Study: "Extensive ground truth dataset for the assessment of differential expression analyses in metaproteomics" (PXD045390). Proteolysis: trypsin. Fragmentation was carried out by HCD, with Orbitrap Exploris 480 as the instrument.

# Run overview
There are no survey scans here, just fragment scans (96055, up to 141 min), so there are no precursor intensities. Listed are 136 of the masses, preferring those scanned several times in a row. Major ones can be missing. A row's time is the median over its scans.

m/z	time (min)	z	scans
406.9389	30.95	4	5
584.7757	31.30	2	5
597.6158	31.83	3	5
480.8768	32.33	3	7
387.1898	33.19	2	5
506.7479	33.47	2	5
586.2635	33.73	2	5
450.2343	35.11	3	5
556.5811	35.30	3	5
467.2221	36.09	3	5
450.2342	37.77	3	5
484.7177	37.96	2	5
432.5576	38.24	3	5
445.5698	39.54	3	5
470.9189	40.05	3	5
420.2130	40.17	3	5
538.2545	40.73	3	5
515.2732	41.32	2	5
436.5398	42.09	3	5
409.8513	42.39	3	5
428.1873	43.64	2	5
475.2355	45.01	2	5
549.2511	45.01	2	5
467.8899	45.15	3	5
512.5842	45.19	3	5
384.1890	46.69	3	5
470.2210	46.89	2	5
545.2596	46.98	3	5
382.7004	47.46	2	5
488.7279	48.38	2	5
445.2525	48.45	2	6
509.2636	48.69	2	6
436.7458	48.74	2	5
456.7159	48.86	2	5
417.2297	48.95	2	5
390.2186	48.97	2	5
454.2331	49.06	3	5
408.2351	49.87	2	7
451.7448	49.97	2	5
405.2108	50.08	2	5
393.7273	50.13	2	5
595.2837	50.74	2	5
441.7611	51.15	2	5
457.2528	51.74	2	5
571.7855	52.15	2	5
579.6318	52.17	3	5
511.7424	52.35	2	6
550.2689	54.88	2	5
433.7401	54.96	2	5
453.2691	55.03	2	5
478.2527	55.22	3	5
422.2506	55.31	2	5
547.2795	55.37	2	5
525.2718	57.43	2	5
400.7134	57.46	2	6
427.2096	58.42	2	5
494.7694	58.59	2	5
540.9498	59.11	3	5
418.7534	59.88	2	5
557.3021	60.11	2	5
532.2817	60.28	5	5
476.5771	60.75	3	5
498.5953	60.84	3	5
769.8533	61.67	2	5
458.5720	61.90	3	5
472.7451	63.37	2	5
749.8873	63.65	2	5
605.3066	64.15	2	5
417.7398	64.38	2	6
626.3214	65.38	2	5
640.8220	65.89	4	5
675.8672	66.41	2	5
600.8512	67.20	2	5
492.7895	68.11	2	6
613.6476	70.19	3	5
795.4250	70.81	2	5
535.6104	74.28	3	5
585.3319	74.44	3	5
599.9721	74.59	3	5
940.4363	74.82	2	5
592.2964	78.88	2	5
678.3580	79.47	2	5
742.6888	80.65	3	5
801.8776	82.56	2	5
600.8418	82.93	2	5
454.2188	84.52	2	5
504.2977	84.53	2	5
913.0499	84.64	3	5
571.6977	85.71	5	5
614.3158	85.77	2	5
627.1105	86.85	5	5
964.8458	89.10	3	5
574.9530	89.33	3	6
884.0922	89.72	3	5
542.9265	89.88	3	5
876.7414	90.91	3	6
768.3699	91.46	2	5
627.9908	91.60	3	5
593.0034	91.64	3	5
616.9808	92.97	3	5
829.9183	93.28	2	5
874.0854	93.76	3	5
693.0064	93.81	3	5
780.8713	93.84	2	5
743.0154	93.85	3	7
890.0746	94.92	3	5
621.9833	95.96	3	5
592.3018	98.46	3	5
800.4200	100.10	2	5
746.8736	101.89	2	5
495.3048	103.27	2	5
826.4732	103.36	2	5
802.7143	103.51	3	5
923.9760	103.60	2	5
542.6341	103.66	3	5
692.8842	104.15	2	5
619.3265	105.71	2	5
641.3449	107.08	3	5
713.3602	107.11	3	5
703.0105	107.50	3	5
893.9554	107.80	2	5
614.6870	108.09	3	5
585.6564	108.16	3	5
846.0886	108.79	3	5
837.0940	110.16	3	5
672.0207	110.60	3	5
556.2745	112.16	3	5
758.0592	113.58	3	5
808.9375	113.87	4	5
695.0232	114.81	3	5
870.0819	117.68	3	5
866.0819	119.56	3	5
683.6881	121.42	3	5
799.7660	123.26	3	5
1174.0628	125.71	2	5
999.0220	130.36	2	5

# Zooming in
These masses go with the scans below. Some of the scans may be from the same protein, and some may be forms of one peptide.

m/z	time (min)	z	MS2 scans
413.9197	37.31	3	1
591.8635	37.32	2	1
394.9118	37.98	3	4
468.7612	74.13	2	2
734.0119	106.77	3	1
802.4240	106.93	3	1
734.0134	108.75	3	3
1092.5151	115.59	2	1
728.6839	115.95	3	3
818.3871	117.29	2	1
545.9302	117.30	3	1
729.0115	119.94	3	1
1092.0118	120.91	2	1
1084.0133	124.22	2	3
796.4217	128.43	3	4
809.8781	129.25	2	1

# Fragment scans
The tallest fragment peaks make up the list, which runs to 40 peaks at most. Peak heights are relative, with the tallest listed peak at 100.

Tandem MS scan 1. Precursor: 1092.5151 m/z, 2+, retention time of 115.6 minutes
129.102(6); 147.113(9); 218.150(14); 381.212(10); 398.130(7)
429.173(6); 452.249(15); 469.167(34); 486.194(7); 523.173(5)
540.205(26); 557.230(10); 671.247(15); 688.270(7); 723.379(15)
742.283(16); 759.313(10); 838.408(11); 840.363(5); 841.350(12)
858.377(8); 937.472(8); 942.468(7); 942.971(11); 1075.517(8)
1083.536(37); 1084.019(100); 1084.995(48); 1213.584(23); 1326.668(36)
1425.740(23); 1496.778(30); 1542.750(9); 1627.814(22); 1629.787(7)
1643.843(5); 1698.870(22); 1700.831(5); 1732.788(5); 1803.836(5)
Peak labels:
1084.019  p-NH3^2
1326.668  y11
469.167  b5-NH3
1496.778  y13
540.205  b6-NH3
1213.584  y10
1425.740  y12
1627.814  y14
1698.870  y15
742.283  b8-NH3
723.379  y6
671.247  b7-NH3
452.249  y4
218.150  y2
841.350  b9-NH3
942.971  y17^2 M+1
838.408  y7
381.212  y3
759.313  b8
557.230  b6
147.113  y1
858.377  b9
937.472  y8
398.130  b4-NH3
942.468  y17^2
688.270  b7
486.194  b5
129.102  y1-H2O
1732.788  b16
1803.836  b17
840.363  b9-H2O
Rank 1: QGDNAAMAVIEFVDRDAYAK (confidence 90%)
Protein: Large ribosomal subunit protein bL17 (rplQ, Q1MIB6, Rhizobium johnstonii)

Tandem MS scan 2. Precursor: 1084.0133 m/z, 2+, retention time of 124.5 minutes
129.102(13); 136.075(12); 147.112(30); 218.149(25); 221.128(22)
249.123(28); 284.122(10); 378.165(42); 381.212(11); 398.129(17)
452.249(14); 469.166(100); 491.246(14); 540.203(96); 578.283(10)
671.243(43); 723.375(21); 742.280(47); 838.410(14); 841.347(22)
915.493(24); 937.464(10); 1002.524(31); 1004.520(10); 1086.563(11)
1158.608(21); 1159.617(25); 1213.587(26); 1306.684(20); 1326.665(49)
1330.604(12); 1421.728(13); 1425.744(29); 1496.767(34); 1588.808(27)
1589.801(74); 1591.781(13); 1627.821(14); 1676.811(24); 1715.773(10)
Against scan 1, the neutral mass is about 17.00 Da lighter. The peaks in common include scan 1's y6, y7, y8, y10, y11, y12, y13 and y14. Shifted by that mass: that scan's b16 to 1715.773.
Peak labels:
469.166  b5
540.203  b6
1326.665  y11
742.280  b8
671.243  b7
1496.767  y13
147.112  y1
1425.744  y12
1213.587  y10
218.149  y2
841.347  b9
723.375  y6
398.129  b4
452.249  y4
1627.821  y14
838.410  y7
129.102  y1-H2O
136.075  immonium Y
381.212  y3
1715.773  b16
937.464  y8
Rank 1: [-17.0265]-QGDNAAMAVIEFVDRDAYAK (confidence 99%)
Protein: Large ribosomal subunit protein bL17 (rplQ, Q1MIB6, Rhizobium johnstonii)
Likely interfering peptide: TFELSPADFGVSPC[+57.0215]VLADIK (2+, m/z 1083.54): b2 249.123, b3 378.165, b4 491.246, b5 578.283, y8 915.493, y9 1002.524, y11 1158.608, y15 1588.808

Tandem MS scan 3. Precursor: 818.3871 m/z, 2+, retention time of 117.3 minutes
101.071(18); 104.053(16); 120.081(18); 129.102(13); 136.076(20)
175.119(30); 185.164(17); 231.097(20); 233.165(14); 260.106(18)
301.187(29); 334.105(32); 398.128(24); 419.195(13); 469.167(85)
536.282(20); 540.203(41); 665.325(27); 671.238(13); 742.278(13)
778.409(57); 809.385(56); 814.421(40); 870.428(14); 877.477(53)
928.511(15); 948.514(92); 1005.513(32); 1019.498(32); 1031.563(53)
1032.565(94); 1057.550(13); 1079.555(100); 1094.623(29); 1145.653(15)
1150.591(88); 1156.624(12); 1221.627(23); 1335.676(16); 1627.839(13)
Against scan 1, this peptide measures about 548.26 Da lighter. Moved by the same mass: scan 1's y6 to 175.119 (y1 here), y10 to 665.325 (y5 here), y11 to 778.409 (y6 here), y12 to 877.477 (y7 here), y13 to 948.514 (y8 here).
Peak labels:
1079.555  y9
948.514  y8
1150.591  y10
469.167  b5-NH3
778.409  y6
809.385  p-H2O^2
877.477  y7
540.203  b6-NH3
175.119  y1
665.325  y5
398.128  b4-NH3
1221.627  y11
536.282  y4
120.081  immonium F
101.071  a1
104.053  immonium M
1335.676  y12
742.278  b8-NH3
671.238  b7-NH3
Rank 1: QGDNAAMAVIEFVDR (confidence 90%)
Protein: Large ribosomal subunit protein bL17 (rplQ, Q1MIB6, Rhizobium johnstonii)
Likely interfering peptide: ADDGTLLGMNFYVEGVDDKLPGK (3+, m/z 818.73): y3 301.187, y9 928.511, y10 1057.550, y11 1156.624

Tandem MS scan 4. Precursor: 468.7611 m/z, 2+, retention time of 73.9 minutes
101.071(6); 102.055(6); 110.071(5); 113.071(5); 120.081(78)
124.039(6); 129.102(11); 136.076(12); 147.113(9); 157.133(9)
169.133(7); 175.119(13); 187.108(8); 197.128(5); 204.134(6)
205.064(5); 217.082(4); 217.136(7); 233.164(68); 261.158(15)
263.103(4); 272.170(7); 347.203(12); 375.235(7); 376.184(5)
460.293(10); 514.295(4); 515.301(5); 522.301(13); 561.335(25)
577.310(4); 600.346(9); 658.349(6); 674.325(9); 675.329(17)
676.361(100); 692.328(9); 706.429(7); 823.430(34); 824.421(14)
Peak labels:
676.361  y6
120.081  immonium F
233.164  a2
823.430  y7
561.335  y5
261.158  b2
175.119  y1
347.203  y3
658.349  y6-H2O
376.184  b3
263.103  int(FD)
217.082  int(DT)
Rank 1: LFDTIATR (confidence 99%)
Protein: Large ribosomal subunit protein bL17 (rplQ, Q1MIB6, Rhizobium johnstonii)

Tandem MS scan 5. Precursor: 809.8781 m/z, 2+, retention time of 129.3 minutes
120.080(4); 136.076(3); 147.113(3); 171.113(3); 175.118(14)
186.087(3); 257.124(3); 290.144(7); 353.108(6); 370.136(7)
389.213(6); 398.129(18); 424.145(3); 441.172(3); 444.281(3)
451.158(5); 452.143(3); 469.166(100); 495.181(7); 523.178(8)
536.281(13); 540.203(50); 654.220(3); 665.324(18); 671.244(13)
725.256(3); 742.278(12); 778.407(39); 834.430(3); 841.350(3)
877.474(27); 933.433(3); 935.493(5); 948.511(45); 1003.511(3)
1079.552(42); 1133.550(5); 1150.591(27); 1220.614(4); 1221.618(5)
Relative to scan 3, this peptide measures about 17.02 Da lighter. The peaks in common include that scan's y4, y5, y6, y7, y8, y9, y10 and y11.
Peak labels:
469.166  b5
540.203  b6
948.511  y8
1079.552  y9
778.407  y6
1150.591  y10
877.474  y7
398.129  b4
665.324  y5
175.118  y1
671.244  b7
536.281  y4
742.278  b8
523.178  b6-NH3
370.136  a4
290.144  y2
389.213  y3
1221.618  y11
451.158  b5-H2O
120.080  immonium F
171.113  int(AV)
654.220  b7-NH3
841.350  b9
441.172  a5
725.256  b8-NH3
452.143  b5-NH3
186.087  int(NA)
257.124  int(NAA)
Rank 1: [-17.0265]-QGDNAAMAVIEFVDR (confidence 99%)
Protein: Large ribosomal subunit protein bL17 (rplQ, Q1MIB6, Rhizobium johnstonii)

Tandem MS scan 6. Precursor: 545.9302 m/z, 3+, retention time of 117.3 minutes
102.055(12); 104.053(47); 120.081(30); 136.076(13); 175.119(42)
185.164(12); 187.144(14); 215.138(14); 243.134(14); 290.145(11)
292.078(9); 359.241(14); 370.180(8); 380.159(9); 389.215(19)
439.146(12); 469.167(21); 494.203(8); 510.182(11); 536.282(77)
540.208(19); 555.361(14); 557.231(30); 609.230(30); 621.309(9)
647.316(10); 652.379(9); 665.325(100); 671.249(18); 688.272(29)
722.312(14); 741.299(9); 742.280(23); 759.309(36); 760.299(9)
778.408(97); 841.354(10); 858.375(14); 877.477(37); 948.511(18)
The same neutral mass as scan 3, at another charge and at about the same time. The peaks in common include that scan's y1, y4, y5, y6, y7 and y8.
Peak labels:
665.325  y5
778.408  y6
536.282  y4
104.053  immonium M
175.119  y1
877.477  y7
759.309  b8
120.081  immonium F
557.231  b6
688.272  b7
742.280  b8-NH3
469.167  b5-NH3
540.208  b6-NH3
389.215  y3
671.249  b7-NH3
948.511  y8
215.138  int(IE-CO)
858.375  b9
243.134  int(IE)
102.055  immonium E
290.145  y2
647.316  y5-H2O
841.354  b9-NH3
741.299  b8-H2O
Rank 1: QGDNAAMAVIEFVDR (confidence 99%)
Protein: Large ribosomal subunit protein bL17 (rplQ, Q1MIB6, Rhizobium johnstonii)

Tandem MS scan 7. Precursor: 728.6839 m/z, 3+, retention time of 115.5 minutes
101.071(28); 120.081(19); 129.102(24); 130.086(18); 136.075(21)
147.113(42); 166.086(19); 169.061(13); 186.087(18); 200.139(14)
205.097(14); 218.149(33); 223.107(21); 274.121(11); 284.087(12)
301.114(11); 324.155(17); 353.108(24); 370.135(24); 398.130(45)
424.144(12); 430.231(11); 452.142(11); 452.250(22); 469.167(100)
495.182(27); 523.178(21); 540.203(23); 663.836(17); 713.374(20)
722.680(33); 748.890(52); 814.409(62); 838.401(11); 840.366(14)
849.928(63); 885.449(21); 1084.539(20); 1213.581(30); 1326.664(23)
The same neutral mass as scan 1, in a different charge state and at about the same time. Shared peaks include that scan's y1, y2, y4, y7, y10 and y11.
Peak labels:
469.167  b5-NH3
849.928  y15^2
814.409  y14^2
748.890  y13^2
398.130  b4-NH3
147.113  y1
722.680  p-H2O^3
218.149  y2
1213.581  y10
101.071  a1
129.102  y1-H2O
540.203  b6-NH3
1326.664  y11
452.250  y4
885.449  y16^2
136.075  immonium Y
713.374  y12^2
1084.539  y9
120.081  immonium F
186.087  b2
130.086  y1-NH3
663.836  y11^2
200.139  y2-H2O
840.366  b9-H2O
169.061  b2-NH3
284.087  b3-NH3
838.401  y7
274.121  int(AAM)
301.114  b3
Rank 1: QGDNAAMAVIEFVDRDAYAK (confidence 99%)
Protein: Large ribosomal subunit protein bL17 (rplQ, Q1MIB6, Rhizobium johnstonii)

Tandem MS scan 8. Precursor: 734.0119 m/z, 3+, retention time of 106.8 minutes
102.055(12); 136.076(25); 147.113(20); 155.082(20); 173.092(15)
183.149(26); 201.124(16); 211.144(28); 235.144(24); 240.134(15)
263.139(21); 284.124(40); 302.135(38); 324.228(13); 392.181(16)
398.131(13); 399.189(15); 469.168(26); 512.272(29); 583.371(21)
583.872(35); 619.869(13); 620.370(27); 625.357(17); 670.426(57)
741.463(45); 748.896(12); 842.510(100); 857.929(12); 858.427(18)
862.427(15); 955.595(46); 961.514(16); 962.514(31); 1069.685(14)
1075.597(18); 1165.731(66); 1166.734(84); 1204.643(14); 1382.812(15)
Peak labels:
469.168  b5-NH3
147.113  y1
858.427  y15^2 M+1
201.124  y2-NH3
398.131  b4-NH3
857.929  y15^2
748.896  y13^2
102.055  immonium E
Rank 1: QGDNAAM[+15.9949]AVVEFVDRDTFAK (confidence 35%) or QGDNAAM[+15.9949]AVIEFVDRDAYAK (confidence 20%)
The fragments do not clearly separate these candidates.

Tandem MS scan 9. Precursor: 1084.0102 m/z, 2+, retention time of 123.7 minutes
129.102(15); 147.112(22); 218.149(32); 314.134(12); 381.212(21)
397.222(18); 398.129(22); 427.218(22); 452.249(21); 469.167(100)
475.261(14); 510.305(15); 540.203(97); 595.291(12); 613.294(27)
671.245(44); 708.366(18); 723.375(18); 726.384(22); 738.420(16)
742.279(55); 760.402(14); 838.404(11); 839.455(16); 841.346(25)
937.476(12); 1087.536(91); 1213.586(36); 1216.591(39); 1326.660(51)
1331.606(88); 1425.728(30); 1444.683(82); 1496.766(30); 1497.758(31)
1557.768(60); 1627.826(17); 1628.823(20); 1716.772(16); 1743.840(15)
Same precursor as scan 2. Shared peaks include that scan's y6, y7, y8, y10, y11, y12, y13 and y14.
Peak labels:
469.167  b5
540.203  b6
742.279  b8
1326.660  y11
671.245  b7
1213.586  y10
218.149  y2
1497.758  y13 M+1
1425.728  y12
1496.766  y13
841.346  b9
398.129  b4
147.112  y1
381.212  y3
452.249  y4
1628.823  y14 M+1
723.375  y6
1627.826  y14
129.102  y1-H2O
937.476  y8
838.404  y7
Rank 1: [-17.0265]-QGDNAAMAVIEFVDRDAYAK (confidence 99%)
Protein: Large ribosomal subunit protein bL17 (rplQ, Q1MIB6, Rhizobium johnstonii)

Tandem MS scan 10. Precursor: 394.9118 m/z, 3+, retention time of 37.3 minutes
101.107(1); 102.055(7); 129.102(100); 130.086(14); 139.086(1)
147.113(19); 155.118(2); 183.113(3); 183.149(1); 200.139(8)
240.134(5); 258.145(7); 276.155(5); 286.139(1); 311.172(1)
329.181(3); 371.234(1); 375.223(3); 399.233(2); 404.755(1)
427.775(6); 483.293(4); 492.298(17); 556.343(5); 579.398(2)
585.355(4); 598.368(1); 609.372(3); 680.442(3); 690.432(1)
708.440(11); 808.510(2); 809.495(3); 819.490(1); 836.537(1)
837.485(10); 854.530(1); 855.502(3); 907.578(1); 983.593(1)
Peak labels:
129.102  y1-H2O
147.113  y1
492.298  y8^2
130.086  y1-NH3
200.139  b2
102.055  immonium E
258.145  y2-H2O
427.775  y7^2
556.343  y9^2
276.155  y2
483.293  y8-H2O^2
585.355  y5
183.113  b2-NH3
329.181  b3
375.223  y3
399.233  int(EIR)
808.510  b7
836.537  y7-H2O
371.234  y6^2
907.578  b8
983.593  y8
101.107  immonium K
404.755  b7^2
311.172  b3-H2O
598.368  b5
Rank 1: AKEIRPIVEK (confidence 99%)
Protein: Large ribosomal subunit protein bL17 (rplQ, Q1MIB6, Rhizobium johnstonii)

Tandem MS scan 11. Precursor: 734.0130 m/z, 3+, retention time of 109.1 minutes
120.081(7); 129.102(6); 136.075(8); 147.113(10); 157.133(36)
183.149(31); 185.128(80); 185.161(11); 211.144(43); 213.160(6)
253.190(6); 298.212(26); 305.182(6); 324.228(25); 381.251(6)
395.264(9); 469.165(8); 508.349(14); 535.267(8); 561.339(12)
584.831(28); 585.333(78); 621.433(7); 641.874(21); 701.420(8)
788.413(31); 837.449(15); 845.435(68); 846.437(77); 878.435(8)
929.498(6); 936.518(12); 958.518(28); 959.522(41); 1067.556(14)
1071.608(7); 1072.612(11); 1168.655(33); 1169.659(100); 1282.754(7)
Peak labels:
147.113  y1
469.165  b5-NH3
136.075  immonium Y
120.081  immonium F
129.102  y1-H2O
Rank 1: QGDNAAM[+15.9949]AVIEFVDRDAYAK (confidence 60%)
Protein: Large ribosomal subunit protein bL17 (rplQ, Q1MIB6, Rhizobium johnstonii), if the peptide is right
Likely interfering peptide: AILPLLGPGVTETGK (2+, m/z 733.43): b2 185.128, b3 298.212, y3 305.182, b4 395.264, b5 508.349, b6 621.433, y8 788.413, y9 845.435, y10 958.518, y11 1071.608, y12 1168.655

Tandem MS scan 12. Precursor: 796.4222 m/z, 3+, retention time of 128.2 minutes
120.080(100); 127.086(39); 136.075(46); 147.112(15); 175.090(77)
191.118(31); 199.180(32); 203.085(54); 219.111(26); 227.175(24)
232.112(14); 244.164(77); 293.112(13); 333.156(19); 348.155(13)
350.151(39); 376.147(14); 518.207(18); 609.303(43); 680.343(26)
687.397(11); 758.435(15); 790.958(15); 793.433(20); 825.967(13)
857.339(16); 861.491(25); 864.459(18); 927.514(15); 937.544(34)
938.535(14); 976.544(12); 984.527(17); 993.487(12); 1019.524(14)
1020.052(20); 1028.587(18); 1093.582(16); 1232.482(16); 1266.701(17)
Peak labels:
120.080  immonium F
244.164  y2
175.090  a2
203.085  b2
350.151  b3
199.180  int(LI-CO)
191.118  int(FA-CO)
219.111  int(FA)
861.491  y16^2
227.175  int(LI)
333.156  int(FAN)
518.207  b5-NH3
1028.587  y9
1266.701  y11
147.112  y1
825.967  y15^2
Rank 1: AMFANMAASLITHEQIVTTLPK (confidence 90%)
Protein: Large ribosomal subunit protein bL17 (rplQ, Q1MIB6, Rhizobium johnstonii)

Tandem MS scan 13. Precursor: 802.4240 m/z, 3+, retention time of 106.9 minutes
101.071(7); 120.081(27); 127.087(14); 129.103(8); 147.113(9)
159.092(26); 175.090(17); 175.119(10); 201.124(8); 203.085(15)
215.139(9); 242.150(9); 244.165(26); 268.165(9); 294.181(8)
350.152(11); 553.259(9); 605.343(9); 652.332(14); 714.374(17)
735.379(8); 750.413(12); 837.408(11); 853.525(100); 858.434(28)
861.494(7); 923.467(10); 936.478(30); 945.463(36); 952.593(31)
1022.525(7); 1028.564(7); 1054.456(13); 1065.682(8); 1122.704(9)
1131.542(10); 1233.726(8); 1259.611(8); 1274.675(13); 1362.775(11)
Peak labels:
945.463  y9
858.434  y8
159.092  immonium W
714.374  y6
1131.542  y10
175.119  y1
268.165  int(PLG)
242.150  int(LGA)
1259.611  y12
735.379  y14^2
Rank 1: VIHLGADEVPLGAWSGSPEALER selected as M+2 (confidence 85%)

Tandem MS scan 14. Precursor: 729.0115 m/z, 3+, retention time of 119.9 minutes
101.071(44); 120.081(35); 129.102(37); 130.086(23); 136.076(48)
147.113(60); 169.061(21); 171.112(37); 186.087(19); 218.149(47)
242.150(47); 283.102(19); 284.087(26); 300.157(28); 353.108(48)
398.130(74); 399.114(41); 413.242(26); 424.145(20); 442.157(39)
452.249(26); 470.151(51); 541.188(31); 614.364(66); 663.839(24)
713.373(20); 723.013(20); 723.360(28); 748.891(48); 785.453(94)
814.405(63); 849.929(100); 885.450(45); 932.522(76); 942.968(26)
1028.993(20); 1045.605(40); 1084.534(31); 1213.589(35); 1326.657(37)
Relative to scan 7, this peptide measures about 0.98 Da heavier. Recurring here: that scan's y10, y11, y11^2, y12^2, y13^2, y14^2, y15^2 and y16^2.
Peak labels:
849.929  y15^2
398.130  b4-H2O
814.405  y14^2
147.113  y1
470.151  b5-NH3
136.076  immonium Y
748.891  y13^2
218.149  y2
885.450  y16^2
101.071  a1
399.114  b4-NH3
1326.657  y11
171.112  int(AV)
129.102  y1-H2O
1213.589  y10
120.081  immonium F
1084.534  y9
541.188  b6-NH3
413.242  int(AVIE)
284.087  b3-NH3
942.968  y17^2
452.249  y4
663.839  y11^2
130.086  y1-NH3
169.061  b2-NH3
1028.993  y19^2
723.013  p-H2O^3
713.373  y12^2
283.102  b3-H2O
186.087  b2
Rank 1: QGDN[+0.9840]AAMAVIEFVDRDAYAK (confidence 99%)
Protein: Large ribosomal subunit protein bL17 (rplQ, Q1MIB6, Rhizobium johnstonii)

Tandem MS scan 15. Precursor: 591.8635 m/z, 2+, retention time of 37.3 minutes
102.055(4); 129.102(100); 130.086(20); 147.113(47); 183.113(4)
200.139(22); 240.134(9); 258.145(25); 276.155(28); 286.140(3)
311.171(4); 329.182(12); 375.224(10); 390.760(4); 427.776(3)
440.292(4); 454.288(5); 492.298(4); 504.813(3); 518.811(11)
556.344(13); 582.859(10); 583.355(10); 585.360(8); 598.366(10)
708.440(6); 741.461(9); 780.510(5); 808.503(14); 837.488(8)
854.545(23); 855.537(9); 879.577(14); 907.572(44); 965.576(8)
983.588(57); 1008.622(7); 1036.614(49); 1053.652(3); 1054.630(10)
The same neutral mass as scan 10, at another charge and at about the same time. Recurring here: scan 10's y1, y2, y3, y5, y7^2, y8, y8^2 and y9^2.
Peak labels:
129.102  y1-H2O
983.588  y8
1036.614  b9
147.113  y1
907.572  b8
276.155  y2
258.145  y2-H2O
854.545  y7
200.139  b2
130.086  y1-NH3
808.503  b7
879.577  a8
556.344  y9^2
329.182  b3
518.811  b9^2
375.224  y3
583.355  p-NH3^2
582.859  p-H2O^2
598.366  b5
741.461  y6
585.360  y5
965.576  y8-H2O
1008.622  a9
454.288  b8^2
780.510  a7
102.055  immonium E
492.298  y8^2
311.171  b3-H2O
183.113  b2-NH3
427.776  y7^2
Rank 1: AKEIRPIVEK (confidence 99%)
Protein: Large ribosomal subunit protein bL17 (rplQ, Q1MIB6, Rhizobium johnstonii)

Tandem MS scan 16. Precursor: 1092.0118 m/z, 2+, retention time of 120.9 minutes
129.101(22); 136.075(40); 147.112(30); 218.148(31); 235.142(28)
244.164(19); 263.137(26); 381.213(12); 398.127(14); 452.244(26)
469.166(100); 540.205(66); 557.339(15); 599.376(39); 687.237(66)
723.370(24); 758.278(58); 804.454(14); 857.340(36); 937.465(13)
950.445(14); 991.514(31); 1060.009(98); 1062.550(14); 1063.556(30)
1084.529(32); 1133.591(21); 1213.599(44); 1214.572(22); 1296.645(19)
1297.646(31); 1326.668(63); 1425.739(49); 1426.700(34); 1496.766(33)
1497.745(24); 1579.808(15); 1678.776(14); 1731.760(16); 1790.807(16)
Against scan 2, the neutral mass is about 16.00 Da heavier. Recurring here: that scan's y3, y4, y6, y8, y10, y11, y12 and y13. Moved by the same mass: that scan's b7 to 687.237, b8 to 758.278, b9 to 857.340, b16 to 1731.760.
Peak labels:
469.166  b5
1060.009  p-CH4SO^2
540.205  b6
687.237  b7
1326.668  y11
758.278  b8
1425.739  y12
1213.599  y10
136.075  immonium Y
857.340  b9
1496.766  y13
1084.529  y9
218.148  y2
147.112  y1
452.244  y4
723.370  y6
129.101  y1-H2O
1731.760  b16
1579.808  y14-CH4SO
398.127  b4
937.465  y8
381.213  y3
Rank 1: [-17.0265]-QGDNAAM[+15.9949]AVIEFVDRDAYAK (confidence 99%)
Protein: Large ribosomal subunit protein bL17 (rplQ, Q1MIB6, Rhizobium johnstonii)

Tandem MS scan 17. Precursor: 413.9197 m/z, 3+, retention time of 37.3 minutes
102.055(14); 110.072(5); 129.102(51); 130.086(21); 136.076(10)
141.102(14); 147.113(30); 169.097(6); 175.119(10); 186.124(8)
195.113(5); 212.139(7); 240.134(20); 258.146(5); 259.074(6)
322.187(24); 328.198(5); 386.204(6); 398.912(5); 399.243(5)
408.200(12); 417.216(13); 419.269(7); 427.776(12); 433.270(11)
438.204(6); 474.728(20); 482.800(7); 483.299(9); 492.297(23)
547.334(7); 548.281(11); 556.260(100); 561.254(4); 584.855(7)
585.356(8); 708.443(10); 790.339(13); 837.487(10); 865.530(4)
Against scan 10, this peptide measures about 57.02 Da heavier. Shared peaks include scan 10's y1, y5, y7^2 and y8^2. Moved by the same mass, divided by the ion's charge: that scan's b3 to 386.204, b7 to 865.530, b7^2 to 433.270, y9^2 to 584.855.
Peak labels:
129.102  y1-H2O
147.113  y1
492.297  y8^2
130.086  y1-NH3
240.134  b2-NH3
102.055  immonium E
427.776  y7^2
433.270  b7^2
483.299  b8^2 M+1
585.356  y5
482.800  b8^2
584.855  y9^2
386.204  b3
258.146  y2-H2O
328.198  b5^2
865.530  b7
Rank 1: AK[+57.0215]EIRPIVEK (confidence 90%)
Protein: Large ribosomal subunit protein bL17 (rplQ, Q1MIB6, Rhizobium johnstonii)

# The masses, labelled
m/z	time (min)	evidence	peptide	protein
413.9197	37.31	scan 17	AK[+57.0215]EIRPIVEK	rplQ
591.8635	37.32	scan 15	AKEIRPIVEK	rplQ
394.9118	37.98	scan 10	AKEIRPIVEK	rplQ
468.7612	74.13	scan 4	LFDTIATR	rplQ
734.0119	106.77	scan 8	QGDNAAM[+15.9949]AVVEFVDRDTFAK (only a guess)	-
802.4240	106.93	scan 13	VIHLGADEVPLGAWSGSPEALER selected as M+2	-
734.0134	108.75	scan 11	QGDNAAM[+15.9949]AVIEFVDRDAYAK (uncertain)	rplQ, if the peptide is right
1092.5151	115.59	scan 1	QGDNAAMAVIEFVDRDAYAK	rplQ
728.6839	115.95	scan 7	QGDNAAMAVIEFVDRDAYAK	rplQ
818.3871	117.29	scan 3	QGDNAAMAVIEFVDR	rplQ
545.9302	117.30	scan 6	QGDNAAMAVIEFVDR	rplQ
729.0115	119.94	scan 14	QGDN[+0.9840]AAMAVIEFVDRDAYAK	rplQ
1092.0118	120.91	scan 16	[-17.0265]-QGDNAAM[+15.9949]AVIEFVDRDAYAK	rplQ
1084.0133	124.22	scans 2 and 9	[-17.0265]-QGDNAAMAVIEFVDRDAYAK	rplQ
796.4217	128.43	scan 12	AMFANMAASLITHEQIVTTLPK	rplQ
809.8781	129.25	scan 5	[-17.0265]-QGDNAAMAVIEFVDR	rplQ

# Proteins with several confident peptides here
- Scans 1, 2, 3, 4, 5, 6, 7, 9, 10, 12, 14, 15, 16 and 17: 5 peptides of Large ribosomal subunit protein bL17 (rplQ, Q1MIB6, Rhizobium johnstonii). These scans cover residues 19-50, 79-86 and 104-123 of its 140 residues. Scan 11 may belong here too.